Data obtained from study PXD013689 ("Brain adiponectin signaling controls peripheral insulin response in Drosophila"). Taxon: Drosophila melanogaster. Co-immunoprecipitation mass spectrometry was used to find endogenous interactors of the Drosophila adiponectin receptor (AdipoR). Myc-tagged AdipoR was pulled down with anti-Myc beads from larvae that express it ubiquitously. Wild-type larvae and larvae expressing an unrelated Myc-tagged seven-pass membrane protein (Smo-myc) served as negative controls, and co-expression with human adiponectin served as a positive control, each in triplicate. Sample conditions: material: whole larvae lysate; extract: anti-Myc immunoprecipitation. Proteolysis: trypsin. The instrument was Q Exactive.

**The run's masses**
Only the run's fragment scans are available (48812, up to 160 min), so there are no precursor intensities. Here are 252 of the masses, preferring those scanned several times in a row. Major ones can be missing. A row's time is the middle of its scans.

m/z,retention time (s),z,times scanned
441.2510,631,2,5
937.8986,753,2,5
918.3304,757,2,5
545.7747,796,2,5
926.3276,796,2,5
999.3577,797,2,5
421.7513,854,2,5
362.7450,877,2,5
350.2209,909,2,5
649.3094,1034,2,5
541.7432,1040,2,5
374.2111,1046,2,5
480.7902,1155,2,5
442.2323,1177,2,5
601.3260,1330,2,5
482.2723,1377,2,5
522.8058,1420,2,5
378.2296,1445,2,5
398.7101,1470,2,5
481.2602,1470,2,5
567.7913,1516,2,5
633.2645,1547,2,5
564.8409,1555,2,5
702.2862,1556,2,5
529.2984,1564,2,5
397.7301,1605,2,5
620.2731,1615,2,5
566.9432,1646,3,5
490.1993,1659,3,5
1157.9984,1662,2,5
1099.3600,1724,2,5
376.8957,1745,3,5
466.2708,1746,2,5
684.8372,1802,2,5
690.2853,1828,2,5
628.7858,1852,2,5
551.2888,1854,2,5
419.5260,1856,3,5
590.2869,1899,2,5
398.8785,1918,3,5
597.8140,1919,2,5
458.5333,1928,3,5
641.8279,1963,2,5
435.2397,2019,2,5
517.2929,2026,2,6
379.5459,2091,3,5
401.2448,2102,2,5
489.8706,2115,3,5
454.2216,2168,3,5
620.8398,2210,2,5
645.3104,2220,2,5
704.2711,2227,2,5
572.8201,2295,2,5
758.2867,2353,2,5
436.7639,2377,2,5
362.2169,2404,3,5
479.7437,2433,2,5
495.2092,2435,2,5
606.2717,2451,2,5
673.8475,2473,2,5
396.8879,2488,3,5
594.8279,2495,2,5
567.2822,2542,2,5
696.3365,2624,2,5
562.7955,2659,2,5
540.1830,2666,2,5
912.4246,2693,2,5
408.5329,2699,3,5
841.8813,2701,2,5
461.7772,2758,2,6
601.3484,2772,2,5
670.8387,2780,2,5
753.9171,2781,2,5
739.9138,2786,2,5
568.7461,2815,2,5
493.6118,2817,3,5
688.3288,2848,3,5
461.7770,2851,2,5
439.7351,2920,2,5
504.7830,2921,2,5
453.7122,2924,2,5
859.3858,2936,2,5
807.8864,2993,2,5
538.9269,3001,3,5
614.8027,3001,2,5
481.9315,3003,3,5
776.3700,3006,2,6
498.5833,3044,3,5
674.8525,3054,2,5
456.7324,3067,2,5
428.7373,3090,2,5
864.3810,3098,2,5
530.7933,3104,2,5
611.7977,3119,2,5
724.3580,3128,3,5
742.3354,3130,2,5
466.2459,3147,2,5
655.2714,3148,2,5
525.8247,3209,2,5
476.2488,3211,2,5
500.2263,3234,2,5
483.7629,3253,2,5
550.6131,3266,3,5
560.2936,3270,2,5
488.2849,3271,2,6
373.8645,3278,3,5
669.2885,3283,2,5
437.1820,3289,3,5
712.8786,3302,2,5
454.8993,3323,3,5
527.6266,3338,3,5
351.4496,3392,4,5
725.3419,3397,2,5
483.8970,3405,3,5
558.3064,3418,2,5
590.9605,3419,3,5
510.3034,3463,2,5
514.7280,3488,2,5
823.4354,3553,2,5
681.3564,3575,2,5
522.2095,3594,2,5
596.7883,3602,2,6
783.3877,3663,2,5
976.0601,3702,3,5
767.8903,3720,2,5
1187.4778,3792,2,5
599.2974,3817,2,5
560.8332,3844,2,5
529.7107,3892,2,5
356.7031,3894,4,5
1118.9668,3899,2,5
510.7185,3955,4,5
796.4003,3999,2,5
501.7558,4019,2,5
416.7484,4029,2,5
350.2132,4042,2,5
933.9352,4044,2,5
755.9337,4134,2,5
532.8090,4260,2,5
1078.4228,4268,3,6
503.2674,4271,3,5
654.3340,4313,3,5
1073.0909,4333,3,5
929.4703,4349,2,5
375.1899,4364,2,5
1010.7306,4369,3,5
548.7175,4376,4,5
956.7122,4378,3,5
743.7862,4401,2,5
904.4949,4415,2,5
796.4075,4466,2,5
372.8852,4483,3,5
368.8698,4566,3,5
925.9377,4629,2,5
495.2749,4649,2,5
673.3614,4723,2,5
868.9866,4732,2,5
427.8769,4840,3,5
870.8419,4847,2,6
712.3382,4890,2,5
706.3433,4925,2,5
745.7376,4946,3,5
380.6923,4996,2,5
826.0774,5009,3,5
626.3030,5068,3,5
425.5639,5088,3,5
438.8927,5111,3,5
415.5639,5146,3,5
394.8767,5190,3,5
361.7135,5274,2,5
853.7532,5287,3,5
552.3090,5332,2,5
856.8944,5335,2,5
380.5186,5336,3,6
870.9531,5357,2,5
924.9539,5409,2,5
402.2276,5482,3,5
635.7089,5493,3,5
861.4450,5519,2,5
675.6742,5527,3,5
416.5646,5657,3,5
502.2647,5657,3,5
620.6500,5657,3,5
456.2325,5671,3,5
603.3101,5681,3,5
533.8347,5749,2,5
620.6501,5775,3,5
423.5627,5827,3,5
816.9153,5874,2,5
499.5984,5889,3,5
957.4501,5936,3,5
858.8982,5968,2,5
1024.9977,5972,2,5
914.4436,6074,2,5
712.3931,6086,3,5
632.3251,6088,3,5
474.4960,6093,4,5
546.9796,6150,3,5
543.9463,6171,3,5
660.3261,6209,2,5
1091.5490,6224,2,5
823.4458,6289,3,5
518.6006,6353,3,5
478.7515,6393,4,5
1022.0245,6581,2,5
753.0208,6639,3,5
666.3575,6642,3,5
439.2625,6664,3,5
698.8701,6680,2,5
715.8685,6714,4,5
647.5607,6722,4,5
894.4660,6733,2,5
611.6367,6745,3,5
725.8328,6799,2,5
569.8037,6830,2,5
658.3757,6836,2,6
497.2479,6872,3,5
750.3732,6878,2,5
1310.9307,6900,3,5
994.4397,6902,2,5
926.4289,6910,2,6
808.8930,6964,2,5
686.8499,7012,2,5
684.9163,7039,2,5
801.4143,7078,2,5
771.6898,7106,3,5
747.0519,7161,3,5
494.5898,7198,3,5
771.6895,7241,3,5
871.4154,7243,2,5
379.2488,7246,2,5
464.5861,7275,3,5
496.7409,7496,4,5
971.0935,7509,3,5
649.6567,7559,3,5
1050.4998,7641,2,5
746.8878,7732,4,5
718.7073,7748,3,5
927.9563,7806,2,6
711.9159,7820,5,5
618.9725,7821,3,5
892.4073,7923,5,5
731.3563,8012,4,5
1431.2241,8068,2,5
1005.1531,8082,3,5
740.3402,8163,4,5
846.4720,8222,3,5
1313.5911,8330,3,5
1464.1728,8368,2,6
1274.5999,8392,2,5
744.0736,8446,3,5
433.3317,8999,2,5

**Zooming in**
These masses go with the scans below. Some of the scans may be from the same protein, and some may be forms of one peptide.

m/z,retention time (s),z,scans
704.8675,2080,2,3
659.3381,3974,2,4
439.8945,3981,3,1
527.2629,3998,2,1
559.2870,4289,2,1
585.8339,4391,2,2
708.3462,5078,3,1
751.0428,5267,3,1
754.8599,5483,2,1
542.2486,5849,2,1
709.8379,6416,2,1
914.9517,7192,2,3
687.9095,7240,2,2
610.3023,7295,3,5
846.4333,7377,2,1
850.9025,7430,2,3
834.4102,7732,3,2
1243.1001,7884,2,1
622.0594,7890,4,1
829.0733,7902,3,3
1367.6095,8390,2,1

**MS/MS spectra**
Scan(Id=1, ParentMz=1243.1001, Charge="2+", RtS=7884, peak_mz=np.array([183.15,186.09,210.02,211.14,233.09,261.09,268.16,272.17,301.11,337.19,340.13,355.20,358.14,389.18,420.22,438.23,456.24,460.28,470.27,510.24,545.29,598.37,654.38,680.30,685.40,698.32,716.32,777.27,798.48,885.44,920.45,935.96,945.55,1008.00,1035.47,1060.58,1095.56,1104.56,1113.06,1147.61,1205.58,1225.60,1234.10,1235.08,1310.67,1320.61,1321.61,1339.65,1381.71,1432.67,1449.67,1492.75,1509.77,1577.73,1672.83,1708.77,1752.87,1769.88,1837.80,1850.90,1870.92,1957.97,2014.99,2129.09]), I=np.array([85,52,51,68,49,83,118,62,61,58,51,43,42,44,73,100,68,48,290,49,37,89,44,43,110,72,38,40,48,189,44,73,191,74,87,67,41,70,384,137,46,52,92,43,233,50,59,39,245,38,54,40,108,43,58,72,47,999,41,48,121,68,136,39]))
What each peak is: 272.17 [y2 +PR] | 470.27 [y4 +PT] | 598.37 [y5 +K] | 685.40 [y6 +S] | 798.48 [y7 +L] | 945.55 [y8 +F] | 1060.58 [y9 +D] | 1147.61 [y10 +S] | 1310.67 [y11 +Y] | 1381.71 [y12 +A] | 1509.77 [y13 +Q] | 1672.83 [y14 +Y] | 1769.88 [y15 +P] | 885.44 [y15^2] | 1870.92 [y16 +T] | 935.96 [y16^2] | 1957.97 [y17 +S] | 2014.99 [y18 +G] | 1008.00 [y18^2] | 1113.06 [y20^2 +PL] | 261.09 [b2 +EM] | 358.14 [b3 +P] | 716.32 [b7] | 1492.75 [y13-NH3] | 1752.87 [y15-NH3] | 1104.56 [y20-NH3^2] | 340.13 [b3-H2O] | 510.24 [b5-H2O] | 698.32 [b7-H2O] | 233.09 [a2] | 1234.10 [precursor-H2O^2] | 183.15 [int PL-CO] | 211.14 [int PL] | 268.16 [int PLG] | 355.20 [int PLGS] | 389.18 [int PYQ] | 456.24 [int PLGST]
Peptide candidates:
1. EMPLGSTPYQAYSDFLSKPTPR [good, 90%]
Likely interfering peptide: NADMSEEMQQDAVDC[Carbamidomethyl]ATQALEK/2 at m/z 1242.51, with 186.09 [b2] | 301.11 [b3] | 460.28 [y4] | 777.27 [b7] | 920.45 [y8] | 1035.47 [y9] | 1205.58 [y11] | 1320.61 [y12]

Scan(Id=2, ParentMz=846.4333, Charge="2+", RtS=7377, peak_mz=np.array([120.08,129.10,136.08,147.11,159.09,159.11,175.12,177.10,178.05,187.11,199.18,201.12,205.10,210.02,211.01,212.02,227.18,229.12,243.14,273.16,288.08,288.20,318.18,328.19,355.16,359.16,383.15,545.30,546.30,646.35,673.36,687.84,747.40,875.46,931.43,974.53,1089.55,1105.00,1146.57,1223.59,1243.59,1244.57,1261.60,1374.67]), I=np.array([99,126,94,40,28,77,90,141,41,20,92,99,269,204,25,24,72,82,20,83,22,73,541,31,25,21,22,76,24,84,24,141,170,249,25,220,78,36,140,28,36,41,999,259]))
What each peak is: 175.12 [y1 +R] | 288.20 [y2 +L] | 545.30 [y5 +GAE] | 646.35 [y6 +T] | 747.40 [y7 +T] | 875.46 [y8 +Q] | 974.53 [y9 +V] | 1089.55 [y10 +D] | 1146.57 [y11 +G] | 1261.60 [y12 +N[Deamidated]] | 1374.67 [y13 +L] | 687.84 [y13^2] | 205.10 [b2 +GF] | 318.18 [b3 +L] | 546.30 [b5 +LN[Deamidated]] | 1243.59 [y12-H2O] | 1244.57 [y12-NH3] | 177.10 [a2] | 199.18 [int LL-CO] | 201.12 [int LN[Deamidated]-CO] | 227.18 [int LL] | 229.12 [int LN[Deamidated]] | 288.08 [int N[Deamidated]GD] | 359.16 [int TGAE] | 120.08 [imm. F]
Peptide candidates:
1. GFLLN[Deamidated]GDVQTTGAELR [firm, 99%]

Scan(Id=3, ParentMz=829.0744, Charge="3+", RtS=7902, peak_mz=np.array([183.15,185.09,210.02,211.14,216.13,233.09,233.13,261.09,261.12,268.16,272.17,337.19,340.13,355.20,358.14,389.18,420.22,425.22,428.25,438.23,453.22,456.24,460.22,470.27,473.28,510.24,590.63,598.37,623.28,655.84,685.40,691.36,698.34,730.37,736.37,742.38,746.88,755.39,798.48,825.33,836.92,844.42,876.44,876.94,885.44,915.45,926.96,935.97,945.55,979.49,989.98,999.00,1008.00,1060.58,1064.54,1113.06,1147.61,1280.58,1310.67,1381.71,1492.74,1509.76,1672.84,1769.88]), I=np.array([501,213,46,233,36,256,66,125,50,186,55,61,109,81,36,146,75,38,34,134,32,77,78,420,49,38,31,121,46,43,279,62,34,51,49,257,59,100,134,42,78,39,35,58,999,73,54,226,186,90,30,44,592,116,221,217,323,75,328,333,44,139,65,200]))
The same neutral mass as scan 1, in a different charge state and at about the same time. Recurring here: scan 1's y12, y13, y14, y15, y15^2, y16^2, y18^2 and y20^2.
What each peak is: 272.17 [y2 +PR] | 470.27 [y4 +PT] | 598.37 [y5 +K] | 685.40 [y6 +S] | 798.48 [y7 +L] | 945.55 [y8 +F] | 473.28 [y8^2] | 1060.58 [y9 +D] | 1147.61 [y10 +S] | 1310.67 [y11 +Y] | 655.84 [y11^2] | 1381.71 [y12 +A] | 691.36 [y12^2] | 1509.76 [y13 +Q] | 755.39 [y13^2] | 1672.84 [y14 +Y] | 836.92 [y14^2] | 1769.88 [y15 +P] | 885.44 [y15^2] | 935.97 [y16^2 +T] | 979.49 [y17^2 +S] | 1008.00 [y18^2 +G] | 1064.54 [y19^2 +L] | 1113.06 [y20^2 +P] | 742.38 [y20^3] | 261.09 [b2 +EM] | 358.14 [b3 +P] | 1492.74 [y13-NH3] | 746.88 [y13-NH3^2] | 876.44 [y15-H2O^2] | 876.94 [y15-NH3^2] | 926.96 [y16-H2O^2] | 999.00 [y18-H2O^2] | 340.13 [b3-H2O] | 453.22 [b4-H2O] | 510.24 [b5-H2O] | 233.09 [a2] | 183.15 [int PL-CO] | 211.14 [int PL] | 216.13 [int SK] | 233.13 [int PY-CO] | 261.12 [int PY] | 268.16 [int PLG] | 355.20 [int PLGS] | 389.18 [int PYQ] | 456.24 [int PLGST] | 460.22 [int PYQA] | 623.28 [int PYQAY]
Peptide candidates:
1. EMPLGSTPYQAYSDFLSKPTPR [firm, 99%]

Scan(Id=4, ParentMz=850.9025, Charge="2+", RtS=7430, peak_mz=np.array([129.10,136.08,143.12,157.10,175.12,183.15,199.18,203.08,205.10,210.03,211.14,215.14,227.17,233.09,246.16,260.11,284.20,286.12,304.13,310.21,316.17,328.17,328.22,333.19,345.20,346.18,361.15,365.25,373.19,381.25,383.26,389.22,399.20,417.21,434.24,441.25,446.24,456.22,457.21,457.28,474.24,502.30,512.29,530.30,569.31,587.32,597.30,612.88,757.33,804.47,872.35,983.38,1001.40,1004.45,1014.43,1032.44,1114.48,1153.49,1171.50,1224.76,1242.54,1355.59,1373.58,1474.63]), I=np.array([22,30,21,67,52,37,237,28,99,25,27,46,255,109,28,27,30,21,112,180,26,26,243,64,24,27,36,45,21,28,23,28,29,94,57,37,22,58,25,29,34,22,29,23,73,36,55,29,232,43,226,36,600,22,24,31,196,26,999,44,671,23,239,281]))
What each peak is: 175.12 [y1 +R] | 246.16 [y2 +A] | 333.19 [y3 +S] | 434.24 [y4 +T] | 597.30 [y5 +Y] | 757.33 [y6 +C[Carbamidomethyl]] | 872.35 [y7 +D] | 1001.40 [y8 +E] | 1114.48 [y9 +I] | 1171.50 [y10 +G] | 1242.54 [y11 +A] | 1373.58 [y12 +M] | 1474.63 [y13 +T] | 227.17 [b2 +LL] | 328.22 [b3 +T] | 530.30 [b5 +MA] | 587.32 [b6 +G] | 1153.49 [y10-H2O] | 310.21 [b3-H2O] | 441.25 [b4-H2O] | 512.29 [b5-H2O] | 569.31 [b6-H2O] | 199.18 [a2] | 502.30 [a5] | 203.08 [int MA] | 205.10 [int TM-CO] | 215.14 [int LT] | 233.09 [int TM] | 260.11 [int MAG] | 286.12 [int TMA-H2O] | 304.13 [int TMA] | 328.17 [int LTM-H2O] | 346.18 [int LTM] | 361.15 [int TMAG] | 373.19 [int MAGI] | 417.21 [int LTMA] | 136.08 [imm. Y]
Peptide candidates:
1. LLTMAGIEDC[Carbamidomethyl]YTSAR [firm, 99%]

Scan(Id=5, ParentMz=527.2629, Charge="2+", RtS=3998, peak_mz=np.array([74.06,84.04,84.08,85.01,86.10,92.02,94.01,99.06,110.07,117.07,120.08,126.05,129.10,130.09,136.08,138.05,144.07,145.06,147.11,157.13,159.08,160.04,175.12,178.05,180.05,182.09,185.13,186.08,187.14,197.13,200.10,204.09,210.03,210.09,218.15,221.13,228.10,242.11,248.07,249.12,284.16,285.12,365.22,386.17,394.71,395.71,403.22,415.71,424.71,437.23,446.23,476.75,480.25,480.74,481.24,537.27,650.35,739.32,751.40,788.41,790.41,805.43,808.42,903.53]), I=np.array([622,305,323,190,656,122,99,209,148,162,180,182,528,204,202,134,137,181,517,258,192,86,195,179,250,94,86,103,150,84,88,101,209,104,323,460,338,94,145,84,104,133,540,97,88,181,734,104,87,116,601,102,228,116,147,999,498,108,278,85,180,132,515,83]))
What each peak is: 147.11 [y1 +K] | 218.15 [y2 +A] | 365.22 [y3 +F] | 480.25 [y4 +N[Deamidated]] | 537.27 [y5 +G] | 650.35 [y6 +L] | 751.40 [y7 +T] | 808.42 [y8 +G] | 145.06 [b2 +GS] | 129.10 [y1-H2O] | 130.09 [y1-NH3] | 790.41 [y8-H2O] | 395.71 [y8-H2O^2] | 446.23 [y9-H2O^2] | 228.10 [b3-H2O] | 285.12 [b4-H2O] | 386.17 [b5-H2O] | 117.07 [a2] | 159.08 [int TG] | 74.06 [imm. T] | 84.08 [imm. K-NH3] | 86.10 [imm. L/I] | 120.08 [imm. F]
Peptide candidates:
1. GSTGTLGN[Deamidated]FAK [firm, 99%]

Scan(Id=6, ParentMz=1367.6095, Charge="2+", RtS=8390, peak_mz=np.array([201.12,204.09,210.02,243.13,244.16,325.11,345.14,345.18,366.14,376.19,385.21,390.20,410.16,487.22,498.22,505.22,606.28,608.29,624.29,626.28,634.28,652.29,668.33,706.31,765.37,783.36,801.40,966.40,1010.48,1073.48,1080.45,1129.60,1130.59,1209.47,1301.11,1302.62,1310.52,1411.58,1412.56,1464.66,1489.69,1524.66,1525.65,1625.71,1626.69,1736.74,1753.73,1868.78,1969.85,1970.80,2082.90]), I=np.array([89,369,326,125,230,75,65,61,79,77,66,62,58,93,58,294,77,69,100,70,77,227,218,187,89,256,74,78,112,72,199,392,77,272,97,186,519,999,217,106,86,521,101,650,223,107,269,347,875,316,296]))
What each peak is: 706.31 [y5] | 966.40 [y7 +ME] | 1080.45 [y8 +N] | 1209.47 [y9 +E] | 1310.52 [y10 +T] | 1411.58 [y11 +T] | 1524.66 [y12 +I] | 1625.71 [y13 +T] | 1753.73 [y14 +Q] | 1868.78 [y15 +D] | 1969.85 [y16 +T] | 2082.90 [y17 +I] | 243.13 [b2 +EL] | 390.20 [b3 +F] | 505.22 [b4 +D] | 652.29 [b5 +F] | 765.37 [b6 +I] | 1736.74 [y14-NH3] | 487.22 [b4-H2O] | 634.28 [b5-H2O] | 345.14 [int TDQ] | 376.19 [int LFD]
Peptide candidates:
1. ELFDFITDQTITTENMEEC[Carbamidomethyl]LER [firm, 99%]

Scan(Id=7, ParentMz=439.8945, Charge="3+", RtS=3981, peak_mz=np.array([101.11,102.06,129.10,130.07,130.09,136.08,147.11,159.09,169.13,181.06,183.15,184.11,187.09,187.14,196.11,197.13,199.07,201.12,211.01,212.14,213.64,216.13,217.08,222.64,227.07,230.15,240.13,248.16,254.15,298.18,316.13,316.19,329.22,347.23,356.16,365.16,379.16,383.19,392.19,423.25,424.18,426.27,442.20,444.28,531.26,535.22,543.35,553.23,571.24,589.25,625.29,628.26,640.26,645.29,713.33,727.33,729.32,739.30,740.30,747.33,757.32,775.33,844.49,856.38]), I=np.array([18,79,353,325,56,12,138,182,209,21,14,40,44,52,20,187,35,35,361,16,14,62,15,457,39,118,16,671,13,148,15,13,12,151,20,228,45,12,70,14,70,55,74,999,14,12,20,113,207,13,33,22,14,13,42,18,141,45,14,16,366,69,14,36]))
What each peak is: 147.11 [y1 +K] | 248.16 [y2 +T] | 347.23 [y3 +V] | 444.28 [y4 +P] | 222.64 [y4^2] | 543.35 [y5 +V] | 589.25 [b5] | 775.33 [b6 +W] | 129.10 [y1-H2O] | 130.09 [y1-NH3] | 230.15 [y2-H2O] | 329.22 [y3-H2O] | 426.27 [y4-H2O] | 213.64 [y4-H2O^2] | 227.07 [b2-H2O] | 442.20 [b4-H2O] | 571.24 [b5-H2O] | 757.32 [b6-H2O] | 379.16 [b6-H2O^2] | 856.38 [b7-H2O] | 102.06 [a1] | 217.08 [a2] | 747.33 [a6] | 169.13 [int VP-CO] | 197.13 [int VP] | 201.12 [int VT] | 216.13 [int SK] | 298.18 [int PVT] | 316.13 [int EW] | 531.26 [int SKEW] | 101.11 [imm. K] | 159.09 [imm. W]
Peptide candidates:
1. EDSKEWVPVTK [firm, 99%]

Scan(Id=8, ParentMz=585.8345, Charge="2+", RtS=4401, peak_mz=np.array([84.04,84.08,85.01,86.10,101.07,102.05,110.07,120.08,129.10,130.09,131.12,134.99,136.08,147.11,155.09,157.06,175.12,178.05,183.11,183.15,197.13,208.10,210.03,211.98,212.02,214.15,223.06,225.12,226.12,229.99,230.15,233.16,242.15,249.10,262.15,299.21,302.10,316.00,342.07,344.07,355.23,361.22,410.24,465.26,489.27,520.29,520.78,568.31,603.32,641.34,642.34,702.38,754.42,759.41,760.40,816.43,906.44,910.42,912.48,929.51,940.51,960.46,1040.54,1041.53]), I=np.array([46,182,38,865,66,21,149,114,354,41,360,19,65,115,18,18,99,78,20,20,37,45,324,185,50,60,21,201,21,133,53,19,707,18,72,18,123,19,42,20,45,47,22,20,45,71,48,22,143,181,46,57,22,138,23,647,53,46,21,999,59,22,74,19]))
What each peak is: 175.12 [y1 +R] | 262.15 [y2 +S] | 361.22 [y3 +V] | 489.27 [y4 +Q] | 603.32 [y5 +N] | 702.38 [y6 +V] | 759.41 [y7 +G] | 816.43 [y8 +G] | 929.51 [y9 +L] | 465.26 [y9^2] | 242.15 [b2 +LQ] | 355.23 [b3 +L] | 912.48 [y9-NH3] | 1040.54 [y10-NH3] | 520.29 [y10-H2O^2] | 520.78 [y10-NH3^2] | 225.12 [b2-NH3] | 214.15 [a2] | 84.04 [imm. Q-NH3] | 86.10 [imm. L/I] | 101.07 [imm. Q]
Peptide candidates:
1. LQLGGVNQVSR [firm, 99%]

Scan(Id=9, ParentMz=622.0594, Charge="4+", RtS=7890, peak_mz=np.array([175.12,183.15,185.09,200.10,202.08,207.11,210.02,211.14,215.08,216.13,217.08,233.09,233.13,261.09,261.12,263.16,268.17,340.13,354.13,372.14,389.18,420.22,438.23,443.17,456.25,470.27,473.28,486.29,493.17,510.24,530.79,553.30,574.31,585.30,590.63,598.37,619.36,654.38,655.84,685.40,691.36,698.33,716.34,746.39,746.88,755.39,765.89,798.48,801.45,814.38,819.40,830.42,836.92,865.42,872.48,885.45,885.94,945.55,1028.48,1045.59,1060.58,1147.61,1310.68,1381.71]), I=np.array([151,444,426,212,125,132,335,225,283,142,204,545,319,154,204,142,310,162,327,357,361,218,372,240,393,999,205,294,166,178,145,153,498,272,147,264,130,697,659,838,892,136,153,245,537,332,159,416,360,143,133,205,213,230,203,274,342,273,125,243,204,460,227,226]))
The same neutral mass as scan 3, in a different charge state and at about the same time. Recurring here: that scan's y10, y11, y11^2, y12, y12^2, y13^2, y14^2 and y15^2.
What each peak is: 175.12 [y1 +R] | 470.27 [y4 +PTP] | 598.37 [y5 +K] | 685.40 [y6 +S] | 798.48 [y7 +L] | 945.55 [y8 +F] | 473.28 [y8^2] | 1060.58 [y9 +D] | 530.79 [y9^2] | 1147.61 [y10 +S] | 574.31 [y10^2] | 1310.68 [y11 +Y] | 655.84 [y11^2] | 1381.71 [y12 +A] | 691.36 [y12^2] | 755.39 [y13^2 +Q] | 836.92 [y14^2 +Y] | 885.45 [y15^2 +P] | 590.63 [y15^3] | 261.09 [b2 +EM] | 746.39 [y13-H2O^2] | 746.88 [y13-NH3^2] | 340.13 [b3-H2O] | 510.24 [b5-H2O] | 233.09 [a2] | 183.15 [int PL-CO] | 200.10 [int QA] | 211.14 [int PL] | 216.13 [int SK] | 233.13 [int PY-CO] | 261.12 [int PY] | 268.17 [int PLG] | 389.18 [int PYQ] | 456.25 [int PLGST] | 553.30 [int PLGSTP] | 885.94 [y15^2 iso1]
Peptide candidates:
1. EMPLGSTPYQAYSDFLSKPTPR [firm, 99%]

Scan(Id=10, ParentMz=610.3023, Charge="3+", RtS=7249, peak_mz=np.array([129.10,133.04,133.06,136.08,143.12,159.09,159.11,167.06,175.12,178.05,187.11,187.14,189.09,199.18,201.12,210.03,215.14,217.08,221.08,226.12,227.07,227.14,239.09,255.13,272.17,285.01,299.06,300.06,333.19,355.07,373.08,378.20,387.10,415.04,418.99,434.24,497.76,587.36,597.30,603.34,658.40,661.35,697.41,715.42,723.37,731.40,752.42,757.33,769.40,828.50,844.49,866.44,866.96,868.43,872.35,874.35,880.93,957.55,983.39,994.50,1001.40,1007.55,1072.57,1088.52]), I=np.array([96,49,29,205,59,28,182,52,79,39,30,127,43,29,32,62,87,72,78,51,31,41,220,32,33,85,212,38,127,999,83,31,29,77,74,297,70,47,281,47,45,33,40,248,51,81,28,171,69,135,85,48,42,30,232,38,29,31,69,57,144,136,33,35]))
Against scan 4, the neutral mass is about 128.09 Da heavier. Shared peaks include that scan's y1, y3, y4, y5, y6, y7 and y8. Moved by the same mass: scan 4's b5 to 658.40 (b6 here), b6 to 715.42 (b7 here).
What each peak is: 175.12 [y1 +R] | 333.19 [y3 +SA] | 434.24 [y4 +T] | 597.30 [y5 +Y] | 757.33 [y6 +C[Carbamidomethyl]] | 872.35 [y7 +D] | 1001.40 [y8 +E] | 658.40 [b6] | 715.42 [b7 +G] | 828.50 [b8 +I] | 957.55 [b9 +E] | 1072.57 [b10 +D] | 983.39 [y8-H2O] | 697.41 [b7-H2O] | 133.04 [imm. C(cam)] | 136.08 [imm. Y]
Peptide candidates:
1. KLLTMAGIEDC[Carbamidomethyl]YTSAR [firm, 99%]

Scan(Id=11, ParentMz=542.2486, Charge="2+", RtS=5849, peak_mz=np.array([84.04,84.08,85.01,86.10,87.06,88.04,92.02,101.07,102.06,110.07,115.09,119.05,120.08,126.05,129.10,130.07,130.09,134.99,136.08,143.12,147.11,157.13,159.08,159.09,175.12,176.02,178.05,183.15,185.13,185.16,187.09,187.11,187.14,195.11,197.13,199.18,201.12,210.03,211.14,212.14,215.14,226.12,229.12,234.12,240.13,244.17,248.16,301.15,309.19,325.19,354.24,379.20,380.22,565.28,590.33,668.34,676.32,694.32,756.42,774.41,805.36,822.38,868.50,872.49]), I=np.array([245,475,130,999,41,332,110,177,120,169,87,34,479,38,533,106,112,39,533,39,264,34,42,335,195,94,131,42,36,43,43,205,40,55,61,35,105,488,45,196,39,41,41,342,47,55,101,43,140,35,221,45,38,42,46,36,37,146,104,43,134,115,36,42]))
What each peak is: 147.11 [y1 +K] | 248.16 [y2 +T] | 379.20 [y3 +M] | 565.28 [y4 +W] | 694.32 [y5 +E] | 822.38 [y6 +Q] | 129.10 [y1-H2O] | 130.09 [y1-NH3] | 805.36 [y6-NH3] | 87.06 [a1] | 234.12 [a2] | 84.04 [imm. E-H2O] | 84.08 [imm. K-NH3] | 101.07 [imm. Q] | 102.06 [imm. E] | 120.08 [imm. F] | 159.09 [imm. W]
Peptide candidates:
1. NFQEWMTK [firm, 99%]

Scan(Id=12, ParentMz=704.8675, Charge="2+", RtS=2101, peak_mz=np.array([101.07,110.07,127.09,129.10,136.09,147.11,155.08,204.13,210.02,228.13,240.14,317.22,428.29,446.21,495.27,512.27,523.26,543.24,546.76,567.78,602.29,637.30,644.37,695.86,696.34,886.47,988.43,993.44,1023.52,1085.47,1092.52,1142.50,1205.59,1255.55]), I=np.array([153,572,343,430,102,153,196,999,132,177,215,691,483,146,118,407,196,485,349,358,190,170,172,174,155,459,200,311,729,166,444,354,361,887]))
What each peak is: 147.11 [y1 +K] | 204.13 [y2 +G] | 317.22 [y3 +L] | 644.37 [y7] | 886.47 [y9 +NQ] | 1023.52 [y10 +H] | 512.27 [y10^2] | 523.26 [b5] | 637.30 [b6 +N] | 993.44 [b10] | 1092.52 [b11 +V] | 546.76 [b11^2] | 1205.59 [b12 +L] | 129.10 [y1-H2O] | 567.78 [y11-NH3^2] | 240.14 [b3-H2O] | 495.27 [a5] | 695.86 [precursor-H2O^2] | 696.34 [precursor-NH3^2] | 228.13 [int VQ] | 101.07 [imm. Q] | 110.07 [imm. H]
Peptide candidates:
1. ASVQHNQGGNVLGK [firm, 99%]

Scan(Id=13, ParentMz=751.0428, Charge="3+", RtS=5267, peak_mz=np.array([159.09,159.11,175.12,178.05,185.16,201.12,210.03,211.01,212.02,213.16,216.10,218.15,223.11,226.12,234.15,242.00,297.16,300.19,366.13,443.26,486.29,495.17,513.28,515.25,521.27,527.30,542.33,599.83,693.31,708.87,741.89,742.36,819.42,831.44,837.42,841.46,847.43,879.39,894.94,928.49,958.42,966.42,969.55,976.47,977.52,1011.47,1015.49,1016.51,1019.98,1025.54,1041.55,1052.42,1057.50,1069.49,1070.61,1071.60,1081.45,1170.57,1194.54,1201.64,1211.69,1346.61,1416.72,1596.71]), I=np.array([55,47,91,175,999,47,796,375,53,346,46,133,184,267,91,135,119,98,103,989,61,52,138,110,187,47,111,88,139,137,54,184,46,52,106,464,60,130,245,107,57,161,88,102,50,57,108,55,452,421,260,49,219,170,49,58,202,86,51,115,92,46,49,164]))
What each peak is: 218.15 [y2 +AK] | 443.26 [y4 +PQ] | 542.33 [y5 +V] | 841.46 [y8 +PMA] | 969.55 [y9 +K] | 1201.64 [y11 +MT] | 708.87 [y13^2 +SQ] | 837.42 [y15^2 +EQ] | 894.94 [y16^2 +D] | 976.47 [y17^2 +Y] | 1019.98 [y18^2 +S] | 213.16 [b2 +LV] | 300.19 [b3 +S] | 201.12 [y2-NH3] | 1011.47 [y18-NH3^2] | 185.16 [a2] | 216.10 [int QS] | 226.12 [int PQ] | 297.16 [int PQA] | 366.13 [int SYD] | 495.17 [int SYDE]
Peptide candidates:
1. LVSYDEQSQMTKPMAVPQAK [firm, 99%]

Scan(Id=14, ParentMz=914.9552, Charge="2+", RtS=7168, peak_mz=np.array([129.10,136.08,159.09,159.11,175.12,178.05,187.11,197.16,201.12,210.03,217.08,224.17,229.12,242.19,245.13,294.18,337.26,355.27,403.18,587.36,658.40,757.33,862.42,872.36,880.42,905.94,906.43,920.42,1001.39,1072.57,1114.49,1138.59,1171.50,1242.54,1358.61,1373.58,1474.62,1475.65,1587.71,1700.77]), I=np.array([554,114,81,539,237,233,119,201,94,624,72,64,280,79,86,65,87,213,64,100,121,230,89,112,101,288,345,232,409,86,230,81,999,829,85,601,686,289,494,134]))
Same neutral mass as scan 10, at another charge. Recurring here: scan 10's b6, b10, y1, y6, y7 and y8.
What each peak is: 175.12 [y1 +R] | 757.33 [y6] | 872.36 [y7 +D] | 1001.39 [y8 +E] | 1114.49 [y9 +I] | 1171.50 [y10 +G] | 1242.54 [y11 +A] | 1373.58 [y12 +M] | 1474.62 [y13 +T] | 1587.71 [y14 +L] | 1700.77 [y15 +L] | 242.19 [b2 +KL] | 355.27 [b3 +L] | 587.36 [b5 +TM] | 658.40 [b6 +A] | 1072.57 [b10] | 224.17 [b2-H2O] | 337.26 [b3-H2O] | 905.94 [precursor-H2O^2] | 906.43 [precursor-NH3^2] | 136.08 [imm. Y]
Peptide candidates:
1. KLLTMAGIEDC[Carbamidomethyl]YTSAR [good, 90%]

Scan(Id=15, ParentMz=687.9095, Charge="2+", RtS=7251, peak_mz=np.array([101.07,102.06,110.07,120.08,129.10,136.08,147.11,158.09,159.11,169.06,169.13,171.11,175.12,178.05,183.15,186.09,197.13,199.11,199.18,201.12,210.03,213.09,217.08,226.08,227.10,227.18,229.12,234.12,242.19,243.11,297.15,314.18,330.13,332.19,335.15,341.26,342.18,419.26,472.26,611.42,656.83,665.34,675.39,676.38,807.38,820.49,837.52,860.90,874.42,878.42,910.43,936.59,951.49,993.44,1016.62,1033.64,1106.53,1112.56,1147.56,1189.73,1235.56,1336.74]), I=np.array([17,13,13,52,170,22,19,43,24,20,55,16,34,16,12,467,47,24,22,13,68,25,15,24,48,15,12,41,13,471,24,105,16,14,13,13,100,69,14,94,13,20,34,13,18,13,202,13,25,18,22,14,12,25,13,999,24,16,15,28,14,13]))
What each peak is: 175.12 [y1 +R] | 611.42 [y5] | 837.52 [y7 +PE] | 419.26 [y7^2] | 936.59 [y8 +V] | 1033.64 [y9 +P] | 1189.73 [y11 +GV] | 186.09 [b2 +NA] | 243.11 [b3 +G] | 342.18 [b4 +V] | 820.49 [y7-NH3] | 169.06 [b2-NH3] | 226.08 [b3-NH3] | 158.09 [a2] | 314.18 [a4] | 169.13 [int VP-CO] | 197.13 [int VP] | 199.11 [int PE-CO] | 199.18 [int IL-CO] | 227.10 [int PE] | 227.18 [int IL] | 102.06 [imm. E]
Peptide candidates:
1. NAGVPVPEPILLR [firm, 99%]

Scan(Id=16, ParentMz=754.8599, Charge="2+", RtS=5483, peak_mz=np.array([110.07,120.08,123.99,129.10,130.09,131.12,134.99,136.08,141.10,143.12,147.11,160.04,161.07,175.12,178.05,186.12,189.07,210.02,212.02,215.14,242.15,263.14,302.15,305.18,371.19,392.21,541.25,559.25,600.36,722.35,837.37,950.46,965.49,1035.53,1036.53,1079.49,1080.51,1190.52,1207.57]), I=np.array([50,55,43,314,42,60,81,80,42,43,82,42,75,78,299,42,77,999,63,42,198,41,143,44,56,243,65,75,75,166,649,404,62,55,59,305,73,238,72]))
What each peak is: 147.11 [y1 +K] | 305.18 [y3 +TG] | 392.21 [y4 +S] | 722.35 [y7 +GC[Carbamidomethyl]I] | 837.37 [y8 +N[Deamidated]] | 950.46 [y9 +I] | 1079.49 [y10 +E] | 1207.57 [y11 +Q] | 189.07 [b2 +GM] | 302.15 [b3 +I] | 559.25 [b5 +QE] | 129.10 [y1-H2O] | 130.09 [y1-NH3] | 186.12 [y2-H2O] | 1190.52 [y11-NH3] | 541.25 [b5-H2O] | 161.07 [a2] | 242.15 [int IQ] | 371.19 [int IQE]
Peptide candidates:
1. GMIQEIN[Deamidated]GC[Carbamidomethyl]ISTGK [firm, 99%]

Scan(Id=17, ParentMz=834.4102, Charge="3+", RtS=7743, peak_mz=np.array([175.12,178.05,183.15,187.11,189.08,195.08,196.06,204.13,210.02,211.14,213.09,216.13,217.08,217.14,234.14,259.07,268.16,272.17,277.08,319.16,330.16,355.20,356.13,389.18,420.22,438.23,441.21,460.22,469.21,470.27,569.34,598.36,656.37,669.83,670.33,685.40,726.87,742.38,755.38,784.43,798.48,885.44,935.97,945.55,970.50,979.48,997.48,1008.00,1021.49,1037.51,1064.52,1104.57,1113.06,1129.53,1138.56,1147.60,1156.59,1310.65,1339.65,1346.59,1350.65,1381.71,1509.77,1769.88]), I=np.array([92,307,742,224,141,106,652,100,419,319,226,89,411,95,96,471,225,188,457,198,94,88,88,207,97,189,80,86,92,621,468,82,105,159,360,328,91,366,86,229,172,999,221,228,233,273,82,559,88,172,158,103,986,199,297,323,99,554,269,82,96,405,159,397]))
Against scan 9, the neutral mass is about 16.00 Da heavier. Shared peaks include that scan's y6, y7, y8, y10, y11, y12, y13^2 and y15^2. Shifted by that mass: scan 9's b2 to 277.08.
What each peak is: 175.12 [y1 +R] | 272.17 [y2 +P] | 470.27 [y4 +PT] | 598.36 [y5 +K] | 685.40 [y6 +S] | 798.48 [y7 +L] | 945.55 [y8 +F] | 1147.60 [y10 +SD] | 1310.65 [y11 +Y] | 1381.71 [y12 +A] | 1509.77 [y13 +Q] | 755.38 [y13^2] | 1769.88 [y15 +PY] | 885.44 [y15^2] | 935.97 [y16^2 +T] | 979.48 [y17^2 +S] | 1008.00 [y18^2 +G] | 1064.52 [y19^2 +L] | 1113.06 [y20^2 +P] | 742.38 [y20^3] | 277.08 [b2 +EM[Oxidation]] | 1104.57 [y20-NH3^2] | 213.09 [b2-CH4SO] | 259.07 [b2-H2O] | 356.13 [b3-H2O] | 469.21 [b4-H2O] | 183.15 [int PL-CO] | 189.08 [int ST] | 211.14 [int PL] | 216.13 [int SK] | 268.16 [int PLG] | 355.20 [int PLGS] | 389.18 [int PYQ] | 460.22 [int PYQA]
Peptide candidates:
1. EM[Oxidation]PLGSTPYQAYSDFLSKPTPR [good, 90%]

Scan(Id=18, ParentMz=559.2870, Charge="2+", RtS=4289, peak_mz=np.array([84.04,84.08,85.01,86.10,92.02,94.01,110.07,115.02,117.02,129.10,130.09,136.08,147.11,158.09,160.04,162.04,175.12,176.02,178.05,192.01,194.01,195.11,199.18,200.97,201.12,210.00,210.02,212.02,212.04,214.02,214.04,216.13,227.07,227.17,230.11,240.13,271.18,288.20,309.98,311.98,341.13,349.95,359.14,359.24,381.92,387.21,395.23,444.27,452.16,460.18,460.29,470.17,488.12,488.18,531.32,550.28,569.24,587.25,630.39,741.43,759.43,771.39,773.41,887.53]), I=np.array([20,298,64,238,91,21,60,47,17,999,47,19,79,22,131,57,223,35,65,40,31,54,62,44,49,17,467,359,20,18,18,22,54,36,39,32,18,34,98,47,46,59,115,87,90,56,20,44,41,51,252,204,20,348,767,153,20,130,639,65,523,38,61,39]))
What each peak is: 175.12 [y1 +R] | 288.20 [y2 +I] | 359.24 [y3 +A] | 460.29 [y4 +T] | 531.32 [y5 +A] | 630.39 [y6 +V] | 759.43 [y7 +E] | 887.53 [y8 +K] | 444.27 [y8^2] | 359.14 [b3 +C[Pyro-carbamidomethyl]SK] | 488.18 [b4 +E] | 587.25 [b5 +V] | 158.09 [y1-NH3] | 271.18 [y2-NH3] | 341.13 [b3-H2O] | 470.17 [b4-H2O] | 569.24 [b5-H2O] | 460.18 [a4] | 550.28 [precursor-H2O^2] | 216.13 [int SK] | 84.04 [imm. E-H2O] | 84.08 [imm. K-NH3] | 86.10 [imm. L/I]
Peptide candidates:
1. C[Pyro-carbamidomethyl]SKEVATAIR [fair, 75%]

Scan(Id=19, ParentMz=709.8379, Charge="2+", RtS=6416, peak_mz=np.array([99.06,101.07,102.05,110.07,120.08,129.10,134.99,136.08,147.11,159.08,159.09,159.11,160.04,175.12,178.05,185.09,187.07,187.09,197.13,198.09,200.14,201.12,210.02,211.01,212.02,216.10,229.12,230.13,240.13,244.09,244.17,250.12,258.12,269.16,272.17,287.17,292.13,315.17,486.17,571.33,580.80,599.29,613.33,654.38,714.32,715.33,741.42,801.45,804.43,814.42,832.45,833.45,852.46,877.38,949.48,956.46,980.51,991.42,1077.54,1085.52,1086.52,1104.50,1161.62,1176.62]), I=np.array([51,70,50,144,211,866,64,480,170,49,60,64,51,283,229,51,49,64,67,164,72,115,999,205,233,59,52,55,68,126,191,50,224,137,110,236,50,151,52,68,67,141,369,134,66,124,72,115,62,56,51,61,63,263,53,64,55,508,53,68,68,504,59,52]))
What each peak is: 175.12 [y1 +R] | 599.29 [y4 +NFY] | 714.32 [y5 +D] | 877.38 [y6 +Y] | 991.42 [y7 +N] | 1104.50 [y8 +I] | 159.08 [b2 +GT] | 216.10 [b3 +G] | 315.17 [b4 +V] | 198.09 [b3-H2O] | 287.17 [a4] | 120.08 [imm. F] | 136.08 [imm. Y]
Peptide candidates:
1. GTGVINYDNFYR [firm, 99%]

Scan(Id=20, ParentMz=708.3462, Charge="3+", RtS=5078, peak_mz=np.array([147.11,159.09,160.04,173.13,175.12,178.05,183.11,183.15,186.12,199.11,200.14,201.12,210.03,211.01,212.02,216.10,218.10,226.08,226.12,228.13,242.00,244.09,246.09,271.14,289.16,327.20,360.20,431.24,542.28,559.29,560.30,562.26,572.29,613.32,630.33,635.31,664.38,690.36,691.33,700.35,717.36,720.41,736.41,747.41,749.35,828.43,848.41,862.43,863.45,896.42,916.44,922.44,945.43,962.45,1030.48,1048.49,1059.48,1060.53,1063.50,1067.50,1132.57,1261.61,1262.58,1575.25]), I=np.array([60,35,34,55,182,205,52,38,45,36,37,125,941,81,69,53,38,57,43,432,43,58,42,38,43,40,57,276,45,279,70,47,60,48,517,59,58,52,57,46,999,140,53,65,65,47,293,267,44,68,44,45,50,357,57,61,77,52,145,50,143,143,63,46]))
What each peak is: 175.12 [y1 +R] | 289.16 [y2 +N] | 360.20 [y3 +A] | 431.24 [y4 +A] | 559.29 [y5 +Q] | 630.33 [y6 +A] | 717.36 [y7 +S] | 848.41 [y8 +M] | 962.45 [y9 +N] | 1063.50 [y10 +T] | 228.13 [b2 +IN] | 327.20 [b3 +V] | 747.41 [b6 +EKY] | 862.43 [b7 +D] | 1060.53 [b9 +PT] | 700.35 [y7-NH3] | 945.43 [y9-NH3] | 572.29 [b10-H2O^2] | 200.14 [a2] | 199.11 [int PT] | 216.10 [int TN] | 218.10 [int NM-CO] | 246.09 [int NM]
Peptide candidates:
1. INVEKYDPTTNMSAQAANR [firm, 99%]

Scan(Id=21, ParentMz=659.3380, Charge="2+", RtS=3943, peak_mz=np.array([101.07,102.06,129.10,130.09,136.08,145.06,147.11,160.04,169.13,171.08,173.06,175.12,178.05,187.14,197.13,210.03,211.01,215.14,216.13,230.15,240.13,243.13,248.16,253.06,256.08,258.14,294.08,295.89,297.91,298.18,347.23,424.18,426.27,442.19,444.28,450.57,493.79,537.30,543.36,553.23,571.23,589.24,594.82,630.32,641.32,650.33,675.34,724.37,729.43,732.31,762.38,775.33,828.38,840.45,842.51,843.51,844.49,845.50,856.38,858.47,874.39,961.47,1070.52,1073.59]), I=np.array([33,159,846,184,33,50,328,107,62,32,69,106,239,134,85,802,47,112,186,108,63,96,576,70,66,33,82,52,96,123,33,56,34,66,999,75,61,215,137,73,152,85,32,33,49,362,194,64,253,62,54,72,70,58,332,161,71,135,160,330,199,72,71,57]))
Same neutral mass as scan 7, in a different charge state. Shared peaks include scan 7's b5, b6, y1, y2, y3 and y4.
What each peak is: 147.11 [y1 +K] | 248.16 [y2 +T] | 347.23 [y3 +V] | 444.28 [y4 +P] | 729.43 [y6 +WV] | 858.47 [y7 +E] | 493.79 [y8^2 +K] | 1073.59 [y9 +S] | 537.30 [y9^2] | 594.82 [y10^2 +D] | 589.24 [b5] | 775.33 [b6 +W] | 874.39 [b7 +V] | 1070.52 [b9 +PV] | 129.10 [y1-H2O] | 130.09 [y1-NH3] | 230.15 [y2-H2O] | 426.27 [y4-H2O] | 840.45 [y7-H2O] | 442.19 [b4-H2O] | 571.23 [b5-H2O] | 856.38 [b7-H2O] | 102.06 [a1] | 650.33 [precursor-H2O^2] | 169.13 [int VP-CO] | 197.13 [int VP] | 216.13 [int SK] | 240.13 [int KE-H2O] | 258.14 [int KE] | 298.18 [int PVT]
Peptide candidates:
1. EDSKEWVPVTK [firm, 99%]

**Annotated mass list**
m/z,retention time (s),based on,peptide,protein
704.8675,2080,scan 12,ASVQHNQGGNVLGK,pst
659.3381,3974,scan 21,EDSKEWVPVTK,RpS2
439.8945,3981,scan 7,EDSKEWVPVTK,RpS2
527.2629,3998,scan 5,GSTGTLGN[Deamidated]FAK,RpS2
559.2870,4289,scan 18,C[Pyro-carbamidomethyl]SKEVATAIR (uncertain),"RpS2, if the peptide is right"
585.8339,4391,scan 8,LQLGGVNQVSR,pst
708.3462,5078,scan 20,INVEKYDPTTNMSAQAANR,RIOK1
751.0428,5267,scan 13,LVSYDEQSQMTKPMAVPQAK,MICU3
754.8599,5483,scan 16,GMIQEIN[Deamidated]GC[Carbamidomethyl]ISTGK,RIOK1
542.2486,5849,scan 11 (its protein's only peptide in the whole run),NFQEWMTK,Sec6 (rests on one peptide)
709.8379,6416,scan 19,GTGVINYDNFYR,MICU3
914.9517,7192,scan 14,KLLTMAGIEDC[Carbamidomethyl]YTSAR,RpS2
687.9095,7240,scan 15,NAGVPVPEPILLR,RIOK1
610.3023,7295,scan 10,KLLTMAGIEDC[Carbamidomethyl]YTSAR,RpS2
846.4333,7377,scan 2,GFLLN[Deamidated]GDVQTTGAELR,pst
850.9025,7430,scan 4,LLTMAGIEDC[Carbamidomethyl]YTSAR,RpS2
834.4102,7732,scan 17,EM[Oxidation]PLGSTPYQAYSDFLSKPTPR,RpS2
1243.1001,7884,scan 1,EMPLGSTPYQAYSDFLSKPTPR,RpS2
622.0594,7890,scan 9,EMPLGSTPYQAYSDFLSKPTPR,RpS2
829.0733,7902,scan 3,EMPLGSTPYQAYSDFLSKPTPR,RpS2
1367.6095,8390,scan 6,ELFDFITDQTITTENMEEC[Carbamidomethyl]LER,RIOK1

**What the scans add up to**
- Scans 1, 3, 4, 5, 7, 9, 10, 14, 17 and 21: 5 peptides of Small ribosomal subunit protein uS5 (RpS2, P31009). These scans cover residues 38-48, 195-221 and 241-262 of its 267 residues. Scan 18 may belong here too.
- Scans 2, 8 and 12: 3 peptides of GH06117p (pst, Q8IQ80). These scans cover residues 489-518 and 533-543 of its 707 residues.
- Scans 6, 15, 16 and 20: 4 peptides of Serine/threonine-protein kinase RIO1 (RIOK1, Q9VTL5). These scans cover residues 142-160, 200-213, 283-295 and 404-425 of its 585 residues.
- Scans 13 and 19: 2 peptides of Mitochondrial calcium uptake 3, isoform D (MICU3, A0A0B4KHF1). These scans cover residues 240-259 and 320-331 of its 524 residues.